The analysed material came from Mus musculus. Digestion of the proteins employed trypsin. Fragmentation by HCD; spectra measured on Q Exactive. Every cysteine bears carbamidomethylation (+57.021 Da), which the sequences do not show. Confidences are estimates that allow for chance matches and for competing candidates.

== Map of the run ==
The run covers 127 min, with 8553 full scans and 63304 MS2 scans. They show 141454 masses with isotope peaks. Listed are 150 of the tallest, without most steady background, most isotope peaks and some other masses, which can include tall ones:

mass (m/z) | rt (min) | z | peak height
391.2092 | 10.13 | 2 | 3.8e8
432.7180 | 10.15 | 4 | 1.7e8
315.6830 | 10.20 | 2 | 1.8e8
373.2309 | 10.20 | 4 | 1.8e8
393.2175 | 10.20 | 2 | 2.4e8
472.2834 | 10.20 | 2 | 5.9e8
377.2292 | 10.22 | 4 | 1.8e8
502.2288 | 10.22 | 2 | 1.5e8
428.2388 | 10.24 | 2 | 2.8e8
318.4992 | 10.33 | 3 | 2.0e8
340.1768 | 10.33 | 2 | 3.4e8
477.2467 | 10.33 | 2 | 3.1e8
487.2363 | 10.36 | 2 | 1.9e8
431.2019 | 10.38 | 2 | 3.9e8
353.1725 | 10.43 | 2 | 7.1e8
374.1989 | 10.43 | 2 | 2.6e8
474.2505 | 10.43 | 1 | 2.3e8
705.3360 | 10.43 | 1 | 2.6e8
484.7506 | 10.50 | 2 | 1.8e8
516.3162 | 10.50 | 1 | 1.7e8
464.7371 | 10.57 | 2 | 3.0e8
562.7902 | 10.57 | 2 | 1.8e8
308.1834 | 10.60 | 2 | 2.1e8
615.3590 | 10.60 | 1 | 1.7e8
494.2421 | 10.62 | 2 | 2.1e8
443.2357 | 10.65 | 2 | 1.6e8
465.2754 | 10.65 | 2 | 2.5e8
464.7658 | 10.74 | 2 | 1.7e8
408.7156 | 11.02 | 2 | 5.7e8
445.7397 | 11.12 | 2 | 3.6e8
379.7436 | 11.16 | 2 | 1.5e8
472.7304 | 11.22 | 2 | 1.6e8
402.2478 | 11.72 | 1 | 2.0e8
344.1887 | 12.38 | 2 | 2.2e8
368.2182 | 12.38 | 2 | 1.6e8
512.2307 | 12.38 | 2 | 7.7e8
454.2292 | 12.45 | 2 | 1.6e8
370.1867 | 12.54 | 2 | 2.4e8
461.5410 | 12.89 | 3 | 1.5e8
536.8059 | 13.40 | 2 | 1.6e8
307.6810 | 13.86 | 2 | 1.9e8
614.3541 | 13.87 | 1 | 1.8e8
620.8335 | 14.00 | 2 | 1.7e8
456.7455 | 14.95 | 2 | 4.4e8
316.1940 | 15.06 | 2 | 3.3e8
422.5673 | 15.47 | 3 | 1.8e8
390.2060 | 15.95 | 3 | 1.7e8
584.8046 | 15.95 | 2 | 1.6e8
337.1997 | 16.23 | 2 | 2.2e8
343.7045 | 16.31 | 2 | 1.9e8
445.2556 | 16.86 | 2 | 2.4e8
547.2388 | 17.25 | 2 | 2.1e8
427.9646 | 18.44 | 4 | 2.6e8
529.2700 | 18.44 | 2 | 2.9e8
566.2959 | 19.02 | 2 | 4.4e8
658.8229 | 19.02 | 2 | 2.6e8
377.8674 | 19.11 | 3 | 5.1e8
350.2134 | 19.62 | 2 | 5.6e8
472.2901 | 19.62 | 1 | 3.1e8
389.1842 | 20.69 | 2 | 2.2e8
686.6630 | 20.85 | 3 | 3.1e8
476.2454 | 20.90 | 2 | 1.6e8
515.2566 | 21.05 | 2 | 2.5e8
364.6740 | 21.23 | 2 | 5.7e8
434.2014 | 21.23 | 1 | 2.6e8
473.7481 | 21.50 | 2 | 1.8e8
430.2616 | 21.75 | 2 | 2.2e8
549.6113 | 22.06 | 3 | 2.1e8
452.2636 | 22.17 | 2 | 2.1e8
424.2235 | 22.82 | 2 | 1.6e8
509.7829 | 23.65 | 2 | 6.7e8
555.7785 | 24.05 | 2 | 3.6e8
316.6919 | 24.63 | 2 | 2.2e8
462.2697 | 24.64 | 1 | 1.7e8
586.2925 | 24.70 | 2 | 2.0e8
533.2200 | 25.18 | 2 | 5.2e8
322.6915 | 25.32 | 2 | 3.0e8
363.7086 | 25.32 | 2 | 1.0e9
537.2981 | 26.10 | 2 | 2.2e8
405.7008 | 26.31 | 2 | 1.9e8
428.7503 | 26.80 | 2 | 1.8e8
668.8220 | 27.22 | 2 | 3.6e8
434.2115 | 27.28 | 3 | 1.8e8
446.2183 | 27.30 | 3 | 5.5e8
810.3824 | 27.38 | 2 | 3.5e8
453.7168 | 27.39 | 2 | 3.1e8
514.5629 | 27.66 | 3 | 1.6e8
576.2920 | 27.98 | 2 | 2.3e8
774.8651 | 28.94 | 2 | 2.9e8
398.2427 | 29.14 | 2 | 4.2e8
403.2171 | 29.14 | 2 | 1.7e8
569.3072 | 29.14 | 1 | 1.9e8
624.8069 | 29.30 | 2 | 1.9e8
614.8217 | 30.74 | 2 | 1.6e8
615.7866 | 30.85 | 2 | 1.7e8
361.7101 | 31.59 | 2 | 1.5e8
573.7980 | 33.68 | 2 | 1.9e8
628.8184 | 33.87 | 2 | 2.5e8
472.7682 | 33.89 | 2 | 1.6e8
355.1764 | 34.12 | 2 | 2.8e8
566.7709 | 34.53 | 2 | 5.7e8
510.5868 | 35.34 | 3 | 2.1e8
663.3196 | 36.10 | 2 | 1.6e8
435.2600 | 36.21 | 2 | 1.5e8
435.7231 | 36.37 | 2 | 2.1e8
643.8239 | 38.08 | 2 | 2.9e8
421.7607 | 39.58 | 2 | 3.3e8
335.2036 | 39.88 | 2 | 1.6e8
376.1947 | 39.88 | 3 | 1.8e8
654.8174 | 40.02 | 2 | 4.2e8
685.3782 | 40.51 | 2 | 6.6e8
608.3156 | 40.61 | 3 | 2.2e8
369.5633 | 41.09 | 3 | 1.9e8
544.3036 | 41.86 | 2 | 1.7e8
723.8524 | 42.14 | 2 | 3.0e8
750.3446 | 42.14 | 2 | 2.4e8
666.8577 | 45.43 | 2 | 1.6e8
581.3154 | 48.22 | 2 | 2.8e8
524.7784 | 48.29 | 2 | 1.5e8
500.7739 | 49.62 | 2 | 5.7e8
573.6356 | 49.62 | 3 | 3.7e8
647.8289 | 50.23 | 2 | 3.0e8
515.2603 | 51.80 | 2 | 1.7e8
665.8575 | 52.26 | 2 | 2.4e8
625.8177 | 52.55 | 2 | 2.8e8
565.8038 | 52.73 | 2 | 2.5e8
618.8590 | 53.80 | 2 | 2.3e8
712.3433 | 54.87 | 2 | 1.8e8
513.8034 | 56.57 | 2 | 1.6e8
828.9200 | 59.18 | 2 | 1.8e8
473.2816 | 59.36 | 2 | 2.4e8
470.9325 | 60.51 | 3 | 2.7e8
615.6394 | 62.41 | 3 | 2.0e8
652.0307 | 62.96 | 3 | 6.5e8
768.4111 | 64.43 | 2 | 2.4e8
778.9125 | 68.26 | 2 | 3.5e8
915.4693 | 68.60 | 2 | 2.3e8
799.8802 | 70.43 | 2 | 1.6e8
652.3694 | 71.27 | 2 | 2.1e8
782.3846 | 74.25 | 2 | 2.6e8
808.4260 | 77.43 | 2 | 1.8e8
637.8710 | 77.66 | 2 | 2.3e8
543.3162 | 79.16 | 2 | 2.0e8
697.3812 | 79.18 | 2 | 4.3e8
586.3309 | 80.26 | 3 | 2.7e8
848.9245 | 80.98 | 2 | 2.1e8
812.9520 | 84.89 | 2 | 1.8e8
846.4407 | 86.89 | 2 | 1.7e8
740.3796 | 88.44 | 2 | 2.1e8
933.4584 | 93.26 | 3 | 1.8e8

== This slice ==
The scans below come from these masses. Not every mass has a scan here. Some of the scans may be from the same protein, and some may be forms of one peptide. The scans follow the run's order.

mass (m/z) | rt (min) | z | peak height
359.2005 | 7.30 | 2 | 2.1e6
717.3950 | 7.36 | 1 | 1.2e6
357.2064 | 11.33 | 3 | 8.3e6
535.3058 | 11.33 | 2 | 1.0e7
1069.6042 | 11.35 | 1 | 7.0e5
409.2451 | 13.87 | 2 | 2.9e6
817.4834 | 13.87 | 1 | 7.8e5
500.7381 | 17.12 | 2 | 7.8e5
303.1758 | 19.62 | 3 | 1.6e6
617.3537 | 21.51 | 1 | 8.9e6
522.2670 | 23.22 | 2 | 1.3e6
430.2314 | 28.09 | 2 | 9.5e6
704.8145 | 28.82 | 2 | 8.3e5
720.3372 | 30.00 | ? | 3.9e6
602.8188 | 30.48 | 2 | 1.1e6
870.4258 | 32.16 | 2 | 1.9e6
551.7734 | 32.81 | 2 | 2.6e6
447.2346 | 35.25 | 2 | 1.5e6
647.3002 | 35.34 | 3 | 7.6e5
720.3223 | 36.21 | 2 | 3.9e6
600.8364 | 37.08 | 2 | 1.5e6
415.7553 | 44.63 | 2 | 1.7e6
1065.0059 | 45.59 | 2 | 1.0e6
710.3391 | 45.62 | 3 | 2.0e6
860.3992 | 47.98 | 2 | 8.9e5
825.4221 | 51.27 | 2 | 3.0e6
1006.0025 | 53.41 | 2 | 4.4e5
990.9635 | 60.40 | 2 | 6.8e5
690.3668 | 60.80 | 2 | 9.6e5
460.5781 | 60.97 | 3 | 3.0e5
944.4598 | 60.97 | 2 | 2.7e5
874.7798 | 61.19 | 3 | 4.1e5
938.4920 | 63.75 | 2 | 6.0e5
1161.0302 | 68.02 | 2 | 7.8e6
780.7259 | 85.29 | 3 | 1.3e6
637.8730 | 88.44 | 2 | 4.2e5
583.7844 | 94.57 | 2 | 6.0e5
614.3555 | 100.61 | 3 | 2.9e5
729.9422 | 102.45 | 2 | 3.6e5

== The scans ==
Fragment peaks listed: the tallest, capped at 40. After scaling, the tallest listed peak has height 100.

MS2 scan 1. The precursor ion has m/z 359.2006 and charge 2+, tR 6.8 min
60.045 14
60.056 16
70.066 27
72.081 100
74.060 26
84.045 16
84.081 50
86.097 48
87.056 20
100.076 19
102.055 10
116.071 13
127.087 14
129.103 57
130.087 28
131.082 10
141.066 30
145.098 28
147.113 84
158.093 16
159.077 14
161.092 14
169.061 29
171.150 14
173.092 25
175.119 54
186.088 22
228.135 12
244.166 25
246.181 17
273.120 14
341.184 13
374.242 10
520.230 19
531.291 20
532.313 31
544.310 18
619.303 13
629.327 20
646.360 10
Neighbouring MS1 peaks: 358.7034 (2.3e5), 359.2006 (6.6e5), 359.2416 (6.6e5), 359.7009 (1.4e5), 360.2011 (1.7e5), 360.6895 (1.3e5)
Candidate peptides:
1. ANSANLK, probability 0.98
Ions assigned:
  60.045 imm S
  84.081 imm K-NH3
  86.097 imm L/I
  87.056 imm N
  129.103 y1-H2O
  130.087 y1-NH3
  147.113 y1
  158.093 a2
  169.061 b2-NH3
  186.088 b2
  273.120 b3
  374.242 y3
  532.313 y5
  629.327 y6-NH3
  646.360 y6

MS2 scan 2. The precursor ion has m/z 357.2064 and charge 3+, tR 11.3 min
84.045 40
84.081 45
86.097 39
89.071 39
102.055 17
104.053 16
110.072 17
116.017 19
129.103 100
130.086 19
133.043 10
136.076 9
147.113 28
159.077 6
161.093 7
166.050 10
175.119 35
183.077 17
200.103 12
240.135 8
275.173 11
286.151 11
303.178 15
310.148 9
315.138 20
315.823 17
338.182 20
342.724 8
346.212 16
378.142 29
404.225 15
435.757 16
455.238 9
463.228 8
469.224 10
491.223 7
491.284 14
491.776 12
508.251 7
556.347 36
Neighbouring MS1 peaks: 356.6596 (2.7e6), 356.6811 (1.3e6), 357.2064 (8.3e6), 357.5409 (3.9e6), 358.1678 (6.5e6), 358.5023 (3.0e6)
Candidate peptides:
1. AQGEKPLAGAK, probability 0.99
Ions assigned:
  84.045 imm E-H2O
  84.081 imm K-NH3
  86.097 imm L/I
  102.055 imm E
  129.103 y1-H2O
  130.086 y1-NH3
  147.113 y1
  183.077 b2-NH3
  200.103 b2
  275.173 y3
  342.724 y7^2+
  346.212 y4
  435.757 y9^2+
  556.347 y6

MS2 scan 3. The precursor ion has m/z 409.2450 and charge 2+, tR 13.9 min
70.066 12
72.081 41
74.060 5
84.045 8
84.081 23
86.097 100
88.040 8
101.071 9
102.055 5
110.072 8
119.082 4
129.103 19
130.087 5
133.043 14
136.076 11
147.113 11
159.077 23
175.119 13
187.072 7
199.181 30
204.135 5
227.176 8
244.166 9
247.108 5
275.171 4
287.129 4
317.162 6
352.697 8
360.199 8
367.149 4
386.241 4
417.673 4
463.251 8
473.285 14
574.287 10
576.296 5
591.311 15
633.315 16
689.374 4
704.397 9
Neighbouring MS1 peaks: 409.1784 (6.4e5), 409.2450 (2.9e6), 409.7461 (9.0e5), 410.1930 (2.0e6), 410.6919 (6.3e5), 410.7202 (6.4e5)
Candidate peptides:
1. ILQSTAGK, probability 0.98
Ions assigned:
  74.060 imm T
  84.045 imm Q-NH3
  84.081 imm K-NH3
  86.097 imm L/I
  101.071 imm Q
  129.103 y1-H2O
  130.087 y1-NH3
  147.113 y1
  199.181 a2
  204.135 y2
  227.176 b2
  275.171 y3
  352.697 y7^2+
  463.251 y5
  574.287 y6-NH3
  591.311 y6
  704.397 y7

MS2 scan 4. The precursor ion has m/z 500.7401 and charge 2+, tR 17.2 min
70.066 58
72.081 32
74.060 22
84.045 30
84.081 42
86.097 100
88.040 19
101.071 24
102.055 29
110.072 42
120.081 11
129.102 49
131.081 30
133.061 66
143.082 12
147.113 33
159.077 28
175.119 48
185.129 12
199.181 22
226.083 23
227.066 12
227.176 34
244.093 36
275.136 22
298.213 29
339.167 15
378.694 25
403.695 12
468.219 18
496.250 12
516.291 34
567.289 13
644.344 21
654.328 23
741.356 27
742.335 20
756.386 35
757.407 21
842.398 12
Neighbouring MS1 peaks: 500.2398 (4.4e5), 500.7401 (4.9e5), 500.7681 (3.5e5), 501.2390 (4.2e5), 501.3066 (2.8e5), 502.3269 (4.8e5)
Candidate peptides:
1. SATSSAFSSR, probability 0.99
Ions assigned:
  74.060 imm T
  120.081 imm F
  131.081 a2
  159.077 b2
  175.119 y1
  496.250 y4
  567.289 y5
  654.328 y6
  741.356 y7
  842.398 y8

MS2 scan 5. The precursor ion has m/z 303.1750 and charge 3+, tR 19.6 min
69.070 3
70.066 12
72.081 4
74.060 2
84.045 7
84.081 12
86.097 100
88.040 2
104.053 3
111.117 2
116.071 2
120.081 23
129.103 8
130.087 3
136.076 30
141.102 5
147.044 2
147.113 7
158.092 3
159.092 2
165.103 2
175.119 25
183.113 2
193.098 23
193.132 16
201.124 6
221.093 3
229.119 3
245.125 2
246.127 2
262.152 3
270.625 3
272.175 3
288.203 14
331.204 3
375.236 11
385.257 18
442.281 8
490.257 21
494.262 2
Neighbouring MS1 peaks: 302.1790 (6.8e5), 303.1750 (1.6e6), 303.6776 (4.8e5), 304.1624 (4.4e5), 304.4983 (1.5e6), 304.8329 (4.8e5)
Candidate peptides:
1. KTDQFLR, probability 0.45
2. something else, probability 0.55
Ions assigned:
  74.060 imm T
  84.045 imm Q-NH3
  84.081 imm K-NH3
  86.097 imm L/I
  88.040 imm D
  120.081 imm F
  158.092 y1-NH3
  175.119 y1
  288.203 y2

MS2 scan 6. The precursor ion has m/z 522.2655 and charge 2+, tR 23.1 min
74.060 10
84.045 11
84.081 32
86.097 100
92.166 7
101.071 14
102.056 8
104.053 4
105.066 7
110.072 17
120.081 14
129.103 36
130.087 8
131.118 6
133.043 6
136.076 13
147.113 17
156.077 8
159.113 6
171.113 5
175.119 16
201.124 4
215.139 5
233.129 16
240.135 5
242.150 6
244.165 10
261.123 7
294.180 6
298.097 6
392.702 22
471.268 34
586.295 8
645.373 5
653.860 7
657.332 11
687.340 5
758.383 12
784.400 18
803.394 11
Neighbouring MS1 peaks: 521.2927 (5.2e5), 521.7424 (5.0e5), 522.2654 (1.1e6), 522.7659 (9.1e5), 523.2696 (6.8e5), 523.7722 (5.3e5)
Candidate peptides:
1. GDLTADPAQR, probability 0.99
Ions assigned:
  74.060 imm T
  84.045 imm Q-NH3
  86.097 imm L/I
  101.071 imm Q
  175.119 y1
  471.268 y4
  586.295 y5
  657.332 y6
  758.383 y7

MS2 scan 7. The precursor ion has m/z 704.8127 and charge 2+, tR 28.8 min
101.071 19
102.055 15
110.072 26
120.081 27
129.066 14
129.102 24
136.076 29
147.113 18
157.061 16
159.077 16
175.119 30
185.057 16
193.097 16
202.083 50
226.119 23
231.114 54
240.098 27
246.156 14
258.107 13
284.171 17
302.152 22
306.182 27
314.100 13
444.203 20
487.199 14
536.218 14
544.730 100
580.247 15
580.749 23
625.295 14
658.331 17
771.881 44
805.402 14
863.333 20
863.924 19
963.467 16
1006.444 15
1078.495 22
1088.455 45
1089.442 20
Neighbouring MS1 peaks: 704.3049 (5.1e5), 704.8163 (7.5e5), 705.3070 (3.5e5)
Candidate peptides:
1. SNEDGTFTICHK, probability 0.99
Ions assigned:
  102.055 imm E
  110.072 imm H
  120.081 imm F
  129.102 y1-H2O
  147.113 y1
  185.057 b2-NH3
  202.083 b2
  284.171 y2
  314.100 b3-NH3
  444.203 y3
  658.331 y5
  805.402 y6
  963.467 y8
  1078.495 y9

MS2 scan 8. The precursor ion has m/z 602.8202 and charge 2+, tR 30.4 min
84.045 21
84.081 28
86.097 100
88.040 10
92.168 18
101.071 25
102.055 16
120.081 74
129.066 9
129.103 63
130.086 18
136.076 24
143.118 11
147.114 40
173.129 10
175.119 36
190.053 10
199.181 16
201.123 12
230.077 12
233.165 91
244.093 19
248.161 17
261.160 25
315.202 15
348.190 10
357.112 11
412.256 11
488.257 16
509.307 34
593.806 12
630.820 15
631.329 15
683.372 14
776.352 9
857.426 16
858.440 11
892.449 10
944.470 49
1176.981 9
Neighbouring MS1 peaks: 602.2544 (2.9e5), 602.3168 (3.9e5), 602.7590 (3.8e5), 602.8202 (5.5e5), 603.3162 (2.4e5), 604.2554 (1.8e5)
Candidate peptides:
1. LFSSSSSPPPAK, probability 0.99
Ions assigned:
  84.081 imm K-NH3
  86.097 imm L/I
  120.081 imm F
  129.103 y1-H2O
  130.086 y1-NH3
  147.114 y1
  201.123 y2-NH3
  233.165 a2
  261.160 b2
  315.202 y3
  348.190 b3
  412.256 y4
  509.307 y5
  593.806 precursor-H2O^2+
  683.372 y7
  857.426 y9
  944.470 y10

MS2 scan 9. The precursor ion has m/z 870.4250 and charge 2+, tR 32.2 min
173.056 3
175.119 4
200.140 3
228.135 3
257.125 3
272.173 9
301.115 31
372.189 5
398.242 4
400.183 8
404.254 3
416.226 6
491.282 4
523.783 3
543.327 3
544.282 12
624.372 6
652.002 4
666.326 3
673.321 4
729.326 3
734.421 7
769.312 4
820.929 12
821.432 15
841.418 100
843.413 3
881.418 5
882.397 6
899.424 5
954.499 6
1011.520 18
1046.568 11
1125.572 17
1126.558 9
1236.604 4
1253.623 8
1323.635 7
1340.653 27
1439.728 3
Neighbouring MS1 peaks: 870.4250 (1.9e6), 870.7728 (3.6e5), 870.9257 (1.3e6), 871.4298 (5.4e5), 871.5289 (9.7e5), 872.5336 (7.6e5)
Candidate peptides:
1. GDQVSQNGLPAEQGSPR, probability 0.99
Ions assigned:
  173.056 b2
  175.119 y1
  200.140 int(QV-CO)
  228.135 int(QV)
  272.173 y2
  301.115 b3
  372.189 a4
  400.183 b4
  416.226 y4
  544.282 y5
  673.321 y6
  729.326 b7
  769.312 b8-NH3
  841.418 y8
  881.418 b9-H2O
  882.397 b9-NH3
  899.424 b9
  954.499 y9
  1011.520 y10
  1125.572 y11
  1236.604 y12-NH3
  1253.623 y12
  1323.635 y13-NH3
  1340.653 y13
  1439.728 y14
Looks chimeric with: GGTPPQQQQQQQQQPGASPPAAPGPK, 3+, precursor 870.11. Ions: y4 398.242, b7 666.326, y8 734.421, y12 1046.568

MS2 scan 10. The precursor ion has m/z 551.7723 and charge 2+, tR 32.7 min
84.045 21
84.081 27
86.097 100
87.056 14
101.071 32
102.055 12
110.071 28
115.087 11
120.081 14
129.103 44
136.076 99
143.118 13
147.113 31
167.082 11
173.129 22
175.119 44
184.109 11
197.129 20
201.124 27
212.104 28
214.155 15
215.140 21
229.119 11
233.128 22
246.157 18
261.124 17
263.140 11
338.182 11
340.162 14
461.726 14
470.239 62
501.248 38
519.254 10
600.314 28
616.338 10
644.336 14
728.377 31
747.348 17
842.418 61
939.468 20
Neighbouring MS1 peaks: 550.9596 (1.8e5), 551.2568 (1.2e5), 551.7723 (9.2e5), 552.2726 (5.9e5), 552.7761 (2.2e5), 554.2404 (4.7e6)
Candidate peptides:
1. YPNQVYYR, probability 0.99
Ions assigned:
  84.045 imm Q-NH3
  87.056 imm N
  101.071 imm Q
  136.076 imm Y
  175.119 y1
  184.109 int(PN-CO)
  212.104 int(PN)
  233.128 a2
  261.124 b2
  263.140 int(VY)
  338.182 y2
  340.162 int(PNQ)
  461.726 y7-NH3^2+
  470.239 y7^2+
  501.248 y3
  600.314 y4
  728.377 y5
  747.348 b6-H2O
  842.418 y6
  939.468 y7

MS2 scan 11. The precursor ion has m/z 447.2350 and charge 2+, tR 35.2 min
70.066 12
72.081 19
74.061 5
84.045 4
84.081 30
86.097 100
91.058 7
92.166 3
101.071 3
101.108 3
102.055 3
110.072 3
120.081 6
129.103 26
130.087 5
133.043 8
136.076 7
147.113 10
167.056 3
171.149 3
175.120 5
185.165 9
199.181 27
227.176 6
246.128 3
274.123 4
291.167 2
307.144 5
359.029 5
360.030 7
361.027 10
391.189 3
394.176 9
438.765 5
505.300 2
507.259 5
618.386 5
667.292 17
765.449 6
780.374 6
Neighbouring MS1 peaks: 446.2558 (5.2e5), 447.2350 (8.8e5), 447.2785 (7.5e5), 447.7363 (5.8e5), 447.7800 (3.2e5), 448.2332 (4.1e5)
Candidate peptides:
1. ILCISCK, probability 0.99
Ions assigned:
  84.081 imm K-NH3
  86.097 imm L/I
  101.108 imm K
  129.103 y1-H2O
  130.087 y1-NH3
  133.043 imm C(cam)
  147.113 y1
  199.181 a2
  227.176 b2
  246.128 int(LC-CO)
  274.123 int(LC)
  307.144 y2
  394.176 y3
  507.259 y4
  667.292 y5
  780.374 y6

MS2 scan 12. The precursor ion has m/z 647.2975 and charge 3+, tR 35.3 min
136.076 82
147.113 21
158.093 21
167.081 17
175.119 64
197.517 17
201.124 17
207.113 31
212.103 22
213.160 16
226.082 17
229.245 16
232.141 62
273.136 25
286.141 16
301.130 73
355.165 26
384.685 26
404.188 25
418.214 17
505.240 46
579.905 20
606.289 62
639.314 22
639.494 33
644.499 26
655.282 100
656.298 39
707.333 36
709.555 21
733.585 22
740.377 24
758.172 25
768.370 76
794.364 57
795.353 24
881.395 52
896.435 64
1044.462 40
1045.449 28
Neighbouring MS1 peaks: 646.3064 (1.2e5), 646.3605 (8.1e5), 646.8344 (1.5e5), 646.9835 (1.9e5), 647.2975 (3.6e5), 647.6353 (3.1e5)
Candidate peptides:
1. HYPEAGIQYSSTTTGDGR, probability 0.99
Ions assigned:
  136.076 imm Y
  158.093 y1-NH3
  175.119 y1
  232.141 y2
  273.136 a2
  301.130 b2
  384.685 b7^2+
  404.188 y4
  505.240 y5
  606.289 y6
  655.282 b6
  707.333 y7
  740.377 a7
  768.370 b7
  794.364 y8
  881.395 y9
  896.435 b8
  1044.462 y10

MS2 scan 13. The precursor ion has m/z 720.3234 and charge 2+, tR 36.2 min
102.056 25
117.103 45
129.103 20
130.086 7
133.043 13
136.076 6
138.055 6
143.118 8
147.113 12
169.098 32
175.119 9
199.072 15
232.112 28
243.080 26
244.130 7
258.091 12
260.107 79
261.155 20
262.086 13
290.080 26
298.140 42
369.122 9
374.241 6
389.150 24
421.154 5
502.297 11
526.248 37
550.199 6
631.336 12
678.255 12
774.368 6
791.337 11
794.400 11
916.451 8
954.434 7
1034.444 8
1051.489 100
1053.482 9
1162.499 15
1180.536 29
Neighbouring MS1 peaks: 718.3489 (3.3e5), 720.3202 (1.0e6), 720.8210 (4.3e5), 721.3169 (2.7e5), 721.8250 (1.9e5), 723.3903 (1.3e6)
Candidate peptides:
1. VCEPCYEQLNK, probability 0.99
Ions assigned:
  102.056 imm E
  129.103 y1-H2O
  130.086 y1-NH3
  133.043 imm C(cam)
  136.076 imm Y
  147.113 y1
  232.112 a2
  244.130 y2-NH3
  258.091 int(PC)
  260.107 b2
  261.155 y2
  262.086 int(CE-CO)
  290.080 int(CE)
  374.241 y3
  389.150 b3
  421.154 int(PCY)
  502.297 y4
  526.248 y8^2+
  550.199 int(EPCY)
  631.336 y5
  678.255 int(PCYEQ)
  791.337 int(PCYEQL)
  794.400 y6
  954.434 y7
  1051.489 y8
  1180.536 y9

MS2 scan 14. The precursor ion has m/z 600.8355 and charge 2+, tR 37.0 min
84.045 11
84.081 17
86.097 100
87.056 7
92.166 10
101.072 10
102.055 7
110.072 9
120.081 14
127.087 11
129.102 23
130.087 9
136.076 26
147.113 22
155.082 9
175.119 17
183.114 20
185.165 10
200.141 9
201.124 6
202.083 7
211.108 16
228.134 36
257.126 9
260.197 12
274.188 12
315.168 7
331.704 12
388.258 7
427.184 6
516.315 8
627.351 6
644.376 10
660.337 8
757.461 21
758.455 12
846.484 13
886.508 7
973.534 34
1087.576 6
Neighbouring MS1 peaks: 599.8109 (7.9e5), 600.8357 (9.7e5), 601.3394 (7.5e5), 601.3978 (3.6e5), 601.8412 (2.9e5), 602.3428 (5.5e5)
Candidate peptides:
1. LNSELQQQLK, probability 0.99
Ions assigned:
  84.045 imm E-H2O
  84.081 imm K-NH3
  86.097 imm L/I
  87.056 imm N
  101.072 imm Q
  102.055 imm E
  129.102 y1-H2O
  130.087 y1-NH3
  147.113 y1
  200.141 a2
  202.083 int(NS)
  211.108 b2-NH3
  228.134 b2
  257.126 int(QQ)
  260.197 y2
  315.168 b3
  388.258 y3
  427.184 b4-NH3
  516.315 y4
  627.351 y5-NH3
  644.376 y5
  757.461 y6
  886.508 y7
  973.534 y8
  1087.576 y9

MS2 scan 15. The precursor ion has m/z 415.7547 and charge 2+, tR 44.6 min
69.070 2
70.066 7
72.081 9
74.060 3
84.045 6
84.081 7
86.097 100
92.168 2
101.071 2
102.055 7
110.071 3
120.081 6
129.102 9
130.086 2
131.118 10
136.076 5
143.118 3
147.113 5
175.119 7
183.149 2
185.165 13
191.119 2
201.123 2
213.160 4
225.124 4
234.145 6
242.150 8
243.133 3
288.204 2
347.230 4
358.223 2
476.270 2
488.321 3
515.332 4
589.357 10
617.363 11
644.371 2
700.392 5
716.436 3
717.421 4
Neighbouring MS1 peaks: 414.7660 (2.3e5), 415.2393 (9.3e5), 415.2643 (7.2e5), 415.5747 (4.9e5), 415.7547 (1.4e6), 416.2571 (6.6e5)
Candidate peptides:
1. LQLELSK, probability 0.95
Ions assigned:
  84.045 imm E-H2O
  84.081 imm K-NH3
  86.097 imm L/I
  101.071 imm Q
  102.055 imm E
  129.102 y1-H2O
  130.086 y1-NH3
  147.113 y1
  201.123 int(LS)
  225.124 b2-NH3
  234.145 y2
  242.150 b2
  243.133 int(LE)
  347.230 y3
  476.270 y4
  589.357 y5
  700.392 y6-NH3
  717.421 y6

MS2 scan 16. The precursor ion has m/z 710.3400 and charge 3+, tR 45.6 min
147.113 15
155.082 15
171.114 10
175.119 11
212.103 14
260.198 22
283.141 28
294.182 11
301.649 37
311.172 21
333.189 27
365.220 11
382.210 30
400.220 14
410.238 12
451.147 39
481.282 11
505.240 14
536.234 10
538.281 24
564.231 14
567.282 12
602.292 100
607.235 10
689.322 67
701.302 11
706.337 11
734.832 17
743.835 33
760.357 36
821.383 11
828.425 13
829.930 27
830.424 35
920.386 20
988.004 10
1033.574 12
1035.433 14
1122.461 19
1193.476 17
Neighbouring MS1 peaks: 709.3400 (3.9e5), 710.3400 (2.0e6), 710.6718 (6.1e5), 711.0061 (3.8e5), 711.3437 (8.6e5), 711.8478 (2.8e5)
Candidate peptides:
1. AAASVVSGPPVASDCASPGDSAR, probability 0.99
Ions assigned:
  155.082 int(GP)
  171.114 int(VA)
  175.119 y1
  283.141 b4-H2O
  294.182 int(PPV)
  301.649 y6^2+
  333.189 y3
  365.220 int(PPVA)
  382.210 b5-H2O
  400.220 b5
  481.282 b6-H2O
  505.240 y5
  567.282 int(PPVASD)
  602.292 y6
  689.322 y7
  734.832 y15-H2O^2+
  743.835 y15^2+
  760.357 y8
  920.386 y9
  1035.433 y10
  1122.461 y11
  1193.476 y12

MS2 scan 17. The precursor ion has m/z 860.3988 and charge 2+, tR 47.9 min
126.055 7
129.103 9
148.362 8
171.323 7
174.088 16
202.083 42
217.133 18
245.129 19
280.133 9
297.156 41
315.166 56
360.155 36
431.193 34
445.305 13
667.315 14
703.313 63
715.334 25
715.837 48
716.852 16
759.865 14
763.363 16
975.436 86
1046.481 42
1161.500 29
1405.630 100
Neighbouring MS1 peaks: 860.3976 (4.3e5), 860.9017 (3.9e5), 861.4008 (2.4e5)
Candidate peptides:
1. NSLPFDAPDSSQEGQK, probability 0.90
Ions assigned:
  129.103 y1-H2O
  174.088 a2
  202.083 b2
  217.133 int(PF-CO)
  245.129 int(PF)
  297.156 b3-H2O
  315.166 b3
  360.155 int(PFD)
  431.193 int(PFDA)
  703.313 y13^2+
  759.865 y14^2+
  763.363 y7
  975.436 y9
  1046.481 y10
  1161.500 y11
  1405.630 y13

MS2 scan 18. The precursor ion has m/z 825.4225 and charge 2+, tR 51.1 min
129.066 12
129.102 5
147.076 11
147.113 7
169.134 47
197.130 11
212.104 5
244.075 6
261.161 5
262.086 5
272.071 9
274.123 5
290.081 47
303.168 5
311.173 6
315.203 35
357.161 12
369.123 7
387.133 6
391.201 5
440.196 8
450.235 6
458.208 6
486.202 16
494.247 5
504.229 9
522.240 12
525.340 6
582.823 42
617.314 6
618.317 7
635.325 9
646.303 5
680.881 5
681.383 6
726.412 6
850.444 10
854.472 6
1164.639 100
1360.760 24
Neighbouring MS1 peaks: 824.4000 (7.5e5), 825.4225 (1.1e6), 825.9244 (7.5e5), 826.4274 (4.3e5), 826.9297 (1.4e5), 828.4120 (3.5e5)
Candidate peptides:
1. ECPVPNVQNSPIPAK, probability 0.99
Ions assigned:
  129.102 y1-H2O
  147.113 y1
  169.134 int(PV-CO)
  197.130 int(PV)
  212.104 int(PN)
  262.086 a2
  272.071 b2-H2O
  290.081 b2
  311.173 int(VPN)
  315.203 y3
  357.161 int(CPV)
  369.123 b3-H2O
  387.133 b3
  458.208 a4
  486.202 b4
  525.340 y5
  582.823 y11^2+
  680.881 y13^2+
  681.383 y13^2+ M+1
  726.412 y7
  854.472 y8
  1164.639 y11
  1360.760 y13

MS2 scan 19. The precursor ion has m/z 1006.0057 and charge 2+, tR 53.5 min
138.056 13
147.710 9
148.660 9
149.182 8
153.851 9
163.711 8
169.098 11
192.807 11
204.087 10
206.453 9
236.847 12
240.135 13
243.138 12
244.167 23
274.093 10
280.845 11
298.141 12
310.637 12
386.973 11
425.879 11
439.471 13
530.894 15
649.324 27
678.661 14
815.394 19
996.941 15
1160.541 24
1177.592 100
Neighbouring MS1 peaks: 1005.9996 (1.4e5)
Candidate peptides: no reliable match

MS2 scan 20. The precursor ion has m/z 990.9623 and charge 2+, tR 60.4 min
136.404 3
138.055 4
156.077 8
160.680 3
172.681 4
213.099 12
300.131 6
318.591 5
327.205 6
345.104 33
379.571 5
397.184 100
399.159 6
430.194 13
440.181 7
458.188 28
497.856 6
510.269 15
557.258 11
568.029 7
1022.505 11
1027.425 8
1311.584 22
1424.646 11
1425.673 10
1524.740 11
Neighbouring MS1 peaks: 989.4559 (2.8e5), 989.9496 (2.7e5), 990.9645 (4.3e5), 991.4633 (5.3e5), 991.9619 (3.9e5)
Candidate peptides:
1. DDGGIVICEAQNQALPSGH, probability 0.99
Ions assigned:
  156.077 y1
  213.099 y2
  300.131 y3
  327.205 int(GGIV)
  345.104 b4
  397.184 y4
  430.194 a5
  440.181 b5-H2O
  458.188 b5
  510.269 y5
  557.258 b6
  1022.505 y10
  1311.584 y12
  1424.646 y13

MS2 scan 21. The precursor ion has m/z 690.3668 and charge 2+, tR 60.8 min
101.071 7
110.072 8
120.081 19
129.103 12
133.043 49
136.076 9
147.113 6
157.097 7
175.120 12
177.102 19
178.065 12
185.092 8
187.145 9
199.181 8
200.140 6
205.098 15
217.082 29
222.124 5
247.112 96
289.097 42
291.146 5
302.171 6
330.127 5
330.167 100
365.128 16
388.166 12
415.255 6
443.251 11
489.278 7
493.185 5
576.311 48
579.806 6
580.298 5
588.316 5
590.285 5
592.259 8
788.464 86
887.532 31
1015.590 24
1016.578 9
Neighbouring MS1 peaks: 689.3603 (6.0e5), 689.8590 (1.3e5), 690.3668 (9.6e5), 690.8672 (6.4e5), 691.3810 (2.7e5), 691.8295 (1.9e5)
Candidate peptides:
1. GFCQVVISSNLR, probability 0.99
Ions assigned:
  101.071 imm Q
  120.081 imm F
  133.043 imm C(cam)
  175.120 y1
  177.102 a2
  205.098 b2
  365.128 b3
  388.166 int(CQV)
  489.278 y4
  493.185 b4
  576.311 y5
  579.806 y10-NH3^2+
  588.316 y10^2+
  592.259 b5
  788.464 y7
  887.532 y8
  1015.590 y9

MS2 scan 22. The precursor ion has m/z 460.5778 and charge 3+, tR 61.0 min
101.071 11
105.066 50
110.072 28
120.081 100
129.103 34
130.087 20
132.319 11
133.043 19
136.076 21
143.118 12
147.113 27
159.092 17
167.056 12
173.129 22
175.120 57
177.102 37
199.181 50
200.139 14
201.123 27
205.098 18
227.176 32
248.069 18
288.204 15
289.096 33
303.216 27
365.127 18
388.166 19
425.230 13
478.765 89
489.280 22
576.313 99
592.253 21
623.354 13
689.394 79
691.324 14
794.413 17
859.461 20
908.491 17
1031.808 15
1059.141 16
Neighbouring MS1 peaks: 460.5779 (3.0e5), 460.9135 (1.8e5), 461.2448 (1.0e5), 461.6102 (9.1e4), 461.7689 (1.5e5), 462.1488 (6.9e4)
The same neutral mass as scan 21, at another charge and at about the same time. Recurring here: that scan's b2, b3, b5, y1, y4 and y5.
Candidate peptides:
1. GFCQVVISSNLR, probability 0.99
Ions assigned:
  101.071 imm Q
  120.081 imm F
  133.043 imm C(cam)
  173.129 int(IS-CO)
  175.120 y1
  177.102 a2
  201.123 int(IS)
  205.098 b2
  288.204 y2
  289.096 int(CQ)
  365.127 b3
  388.166 int(CQV)
  489.280 y4
  576.313 y5
  592.253 b5
  689.394 y6
  691.324 b6

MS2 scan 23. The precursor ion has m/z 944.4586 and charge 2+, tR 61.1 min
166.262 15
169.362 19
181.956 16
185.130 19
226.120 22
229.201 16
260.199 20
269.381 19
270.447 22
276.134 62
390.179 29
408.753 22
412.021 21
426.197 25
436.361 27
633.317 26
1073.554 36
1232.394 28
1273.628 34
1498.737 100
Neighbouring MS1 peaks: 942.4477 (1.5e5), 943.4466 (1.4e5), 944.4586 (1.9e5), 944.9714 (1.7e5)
Candidate peptides:
1. FQNPQAEGVNAVEDEIK, probability 0.90
Ions assigned:
  226.120 int(PQ)
  260.199 y2
  276.134 b2
  390.179 b3
  426.197 int(PQAE)
  633.317 y5
  1073.554 y10
  1273.628 y12
  1498.737 y14

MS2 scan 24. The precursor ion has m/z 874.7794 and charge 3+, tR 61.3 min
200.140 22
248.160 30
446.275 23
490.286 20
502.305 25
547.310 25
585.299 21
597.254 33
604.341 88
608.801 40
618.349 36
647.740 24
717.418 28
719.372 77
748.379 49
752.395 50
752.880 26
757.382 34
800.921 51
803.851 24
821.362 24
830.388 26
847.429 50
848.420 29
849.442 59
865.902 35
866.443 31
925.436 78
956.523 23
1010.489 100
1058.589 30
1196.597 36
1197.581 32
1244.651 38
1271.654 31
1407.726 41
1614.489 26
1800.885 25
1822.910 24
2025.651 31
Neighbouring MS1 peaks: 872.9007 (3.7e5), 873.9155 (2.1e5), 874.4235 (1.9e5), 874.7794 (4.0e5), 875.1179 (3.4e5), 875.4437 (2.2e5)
Candidate peptides:
1. AKEPDTGPEPPPPLSVYQN(+0.98)GTATVR, probability 0.99
Ions assigned:
  200.140 b2
  446.275 y4
  502.305 int(PPPPL)
  597.254 int(PDTGPE)
  604.341 y6
  608.801 b12^2+
  719.372 y7
  748.379 b15-H2O^2+
  752.395 y14^2+
  757.382 b15^2+
  800.921 y15^2+
  830.388 y8-NH3
  847.429 y8
  849.442 y16^2+
  925.436 b9
  1010.489 y9
  1196.597 y11

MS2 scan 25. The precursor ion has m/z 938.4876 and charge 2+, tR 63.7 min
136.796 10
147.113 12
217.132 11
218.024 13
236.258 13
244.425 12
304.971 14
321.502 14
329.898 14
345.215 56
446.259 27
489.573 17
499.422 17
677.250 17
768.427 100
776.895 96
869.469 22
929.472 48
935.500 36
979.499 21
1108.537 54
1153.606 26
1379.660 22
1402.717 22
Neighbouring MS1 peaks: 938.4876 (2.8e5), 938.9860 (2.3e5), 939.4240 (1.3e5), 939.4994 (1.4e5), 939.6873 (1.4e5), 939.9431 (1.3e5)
Candidate peptides:
1. (-17.03)-QVLPSGASHFTPPQTPTK, probability 0.90
Ions assigned:
  147.113 y1
  345.215 y3
  446.259 y4
  768.427 y7
  776.895 y15^2+
  869.469 y8
  929.472 precursor-H2O^2+
  1108.537 b11
  1153.606 y10

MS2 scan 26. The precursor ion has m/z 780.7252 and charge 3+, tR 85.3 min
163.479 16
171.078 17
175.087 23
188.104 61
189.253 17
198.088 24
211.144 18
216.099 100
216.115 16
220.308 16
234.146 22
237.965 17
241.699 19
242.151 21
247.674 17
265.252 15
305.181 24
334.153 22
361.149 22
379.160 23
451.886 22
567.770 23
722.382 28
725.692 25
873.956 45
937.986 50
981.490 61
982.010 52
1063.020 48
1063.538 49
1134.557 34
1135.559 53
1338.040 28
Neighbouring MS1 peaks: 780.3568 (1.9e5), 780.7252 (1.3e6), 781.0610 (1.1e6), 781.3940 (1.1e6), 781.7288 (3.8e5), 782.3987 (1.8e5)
Candidate peptides:
1. NTYSQTALDIVHQFTTSQASK, probability 0.90
Ions assigned:
  188.104 a2
  198.088 b2-H2O
  216.099 b2
  234.146 y2
  305.181 y3
  361.149 b3-H2O
  379.160 b3
  567.770 y10^2+
  722.382 y7
  873.956 y16^2+
  937.986 y17^2+
  981.490 y18^2+
  1063.020 y19^2+
  1134.557 y10

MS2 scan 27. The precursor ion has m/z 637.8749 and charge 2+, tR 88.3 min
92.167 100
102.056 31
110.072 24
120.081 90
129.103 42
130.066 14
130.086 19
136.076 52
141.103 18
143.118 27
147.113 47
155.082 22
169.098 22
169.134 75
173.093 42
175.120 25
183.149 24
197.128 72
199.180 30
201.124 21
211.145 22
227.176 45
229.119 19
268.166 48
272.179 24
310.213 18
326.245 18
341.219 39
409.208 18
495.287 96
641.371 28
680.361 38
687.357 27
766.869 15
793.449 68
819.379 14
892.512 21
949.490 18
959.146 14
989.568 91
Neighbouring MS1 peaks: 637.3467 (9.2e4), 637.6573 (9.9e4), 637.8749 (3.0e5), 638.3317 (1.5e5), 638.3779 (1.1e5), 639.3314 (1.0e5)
Candidate peptides:
1. ATLPVIATVFDK, probability 0.99
Ions assigned:
  120.081 imm F
  129.103 y1-H2O
  130.086 y1-NH3
  147.113 y1
  155.082 b2-H2O
  169.134 int(PV-CO)
  173.093 b2
  183.149 int(LP-CO)
  197.128 int(PV)
  201.124 int(TV)
  211.145 int(LP)
  268.166 b3-H2O
  310.213 int(LPV)
  409.208 y3
  495.287 y9^2+
  680.361 y6
  793.449 y7
  892.512 y8
  989.568 y9

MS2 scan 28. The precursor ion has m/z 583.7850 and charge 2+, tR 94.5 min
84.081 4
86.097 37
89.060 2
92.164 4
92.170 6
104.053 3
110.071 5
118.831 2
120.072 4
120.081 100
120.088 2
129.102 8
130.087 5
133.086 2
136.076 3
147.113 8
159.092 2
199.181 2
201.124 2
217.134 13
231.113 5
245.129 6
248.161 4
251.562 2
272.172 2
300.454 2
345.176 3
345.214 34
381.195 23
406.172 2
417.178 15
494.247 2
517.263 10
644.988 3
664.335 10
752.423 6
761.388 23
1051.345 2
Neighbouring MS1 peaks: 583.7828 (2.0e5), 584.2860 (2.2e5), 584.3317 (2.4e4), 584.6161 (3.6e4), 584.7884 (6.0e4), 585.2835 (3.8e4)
Candidate peptides:
1. (-17.03)-QFFPFGDPTK, probability 0.99
Ions assigned:
  84.081 imm K-NH3
  120.081 imm F
  129.102 y1-H2O
  130.087 y1-NH3
  147.113 y1
  217.134 int(FP-CO)
  231.113 a2
  245.129 int(FP)
  248.161 y2
  345.214 y3
  381.195 y7^2+
  406.172 b3
  417.178 int(PFGD)
  517.263 y5
  664.335 y6
  761.388 y7

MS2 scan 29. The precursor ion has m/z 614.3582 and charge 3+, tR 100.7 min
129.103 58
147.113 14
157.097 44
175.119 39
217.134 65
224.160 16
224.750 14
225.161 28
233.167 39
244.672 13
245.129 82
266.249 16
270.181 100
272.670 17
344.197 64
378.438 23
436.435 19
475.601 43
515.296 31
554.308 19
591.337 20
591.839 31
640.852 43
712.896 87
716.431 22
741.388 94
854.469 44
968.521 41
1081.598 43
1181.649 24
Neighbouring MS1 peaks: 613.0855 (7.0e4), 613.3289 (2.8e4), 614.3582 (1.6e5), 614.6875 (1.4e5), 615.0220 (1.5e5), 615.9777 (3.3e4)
Candidate peptides:
1. GVLFPFVLNLPEKPDR, probability 0.90
Ions assigned:
  129.103 a2
  157.097 b2
  175.119 y1
  217.134 int(FP-CO)
  245.129 int(FP)
  270.181 b3
  344.197 int(PFV)
  515.296 y4
  712.896 y12^2+
  741.388 y6
  854.469 y7
  968.521 y8
  1081.598 y9

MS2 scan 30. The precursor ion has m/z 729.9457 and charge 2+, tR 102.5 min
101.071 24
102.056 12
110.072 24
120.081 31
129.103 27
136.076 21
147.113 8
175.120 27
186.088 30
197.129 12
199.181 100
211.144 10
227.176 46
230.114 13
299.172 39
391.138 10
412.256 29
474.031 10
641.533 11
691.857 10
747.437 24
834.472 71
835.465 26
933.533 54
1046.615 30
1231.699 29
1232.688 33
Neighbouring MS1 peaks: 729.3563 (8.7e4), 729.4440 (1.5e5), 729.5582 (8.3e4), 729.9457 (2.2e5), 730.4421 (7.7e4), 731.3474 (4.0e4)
Candidate peptides: no reliable match

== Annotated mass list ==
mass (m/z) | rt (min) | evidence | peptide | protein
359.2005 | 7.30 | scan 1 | ANSANLK | Gpi
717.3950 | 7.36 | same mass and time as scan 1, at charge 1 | ANSANLK | Gpi
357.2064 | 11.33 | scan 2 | AQGEKPLAGAK | Ahcyl1 (or a close relative)
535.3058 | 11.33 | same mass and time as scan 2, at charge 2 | AQGEKPLAGAK | Ahcyl1 (or a close relative)
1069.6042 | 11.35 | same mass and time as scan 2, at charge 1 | AQGEKPLAGAK | Ahcyl1 (or a close relative)
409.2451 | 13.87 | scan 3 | ILQSTAGK | Gstz1
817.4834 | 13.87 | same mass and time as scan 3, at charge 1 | ILQSTAGK | Gstz1
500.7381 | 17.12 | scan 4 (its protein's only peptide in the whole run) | SATSSAFSSR | Atp2b3 (rests on one peptide)
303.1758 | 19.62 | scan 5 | KTDQFLR (only a guess) | Coq9, if the peptide is right
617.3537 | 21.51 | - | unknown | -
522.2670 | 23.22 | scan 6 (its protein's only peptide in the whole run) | GDLTADPAQR | Camlg (rests on one peptide)
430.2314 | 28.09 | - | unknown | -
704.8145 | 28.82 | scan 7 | SNEDGTFTICHK | Cpne5 (or a close relative)
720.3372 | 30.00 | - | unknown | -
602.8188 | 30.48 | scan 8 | LFSSSSSPPPAK | Mapk8ip3
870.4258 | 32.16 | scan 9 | GDQVSQNGLPAEQGSPR | Sptbn1
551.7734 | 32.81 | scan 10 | YPNQVYYR | Prnp
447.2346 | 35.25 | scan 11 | ILCISCK | Scn1b
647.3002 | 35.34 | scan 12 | HYPEAGIQYSSTTTGDGR | Ndufa10
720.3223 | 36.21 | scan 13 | VCEPCYEQLNK | Hgs
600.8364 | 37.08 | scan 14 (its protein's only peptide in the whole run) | LNSELQQQLK | Reps1 (or a close relative) (rests on one peptide)
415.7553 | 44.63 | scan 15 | LQLELSK | Lmna
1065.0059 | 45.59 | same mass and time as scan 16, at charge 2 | AAASVVSGPPVASDCASPGDSAR | Caskin1
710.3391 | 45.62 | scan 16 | AAASVVSGPPVASDCASPGDSAR | Caskin1
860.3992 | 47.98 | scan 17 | NSLPFDAPDSSQEGQK | Hycc2
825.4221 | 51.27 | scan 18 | ECPVPNVQNSPIPAK | Aak1
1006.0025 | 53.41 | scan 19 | unknown | -
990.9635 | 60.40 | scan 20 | DDGGIVICEAQNQALPSGH | Cadm4
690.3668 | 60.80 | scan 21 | GFCQVVISSNLR | Slc12a5
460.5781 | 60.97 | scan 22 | GFCQVVISSNLR | Slc12a5
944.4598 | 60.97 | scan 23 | FQNPQAEGVNAVEDEIK | Aak1
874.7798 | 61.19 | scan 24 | AKEPDTGPEPPPPLSVYQN(+0.98)GTATVR | Caskin1
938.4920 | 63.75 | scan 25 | (-17.03)-QVLPSGASHFTPPQTPTK | Caskin1
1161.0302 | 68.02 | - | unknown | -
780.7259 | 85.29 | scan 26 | NTYSQTALDIVHQFTTSQASK | Caskin1
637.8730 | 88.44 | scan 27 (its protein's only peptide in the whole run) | ATLPVIATVFDK | Rmc1 (rests on one peptide)
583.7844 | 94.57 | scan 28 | (-17.03)-QFFPFGDPTK | Ncs1
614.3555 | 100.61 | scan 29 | GVLFPFVLNLPEKPDR | Kbtbd11
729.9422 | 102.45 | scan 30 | unknown | -

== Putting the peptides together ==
- Scans 16, 24, 25 and 26: 4 peptides of Caskin-1 (Caskin1, Q6P9K8). These scans cover residues 251-271, 769-786, 1156-1180 and 1347-1369 of its 1431 residues.
- Scans 18 and 23: 2 peptides of AP2-associated protein kinase 1 (Aak1, Q3UHJ0). These scans cover residues 202-218 and 318-332 of its 959 residues.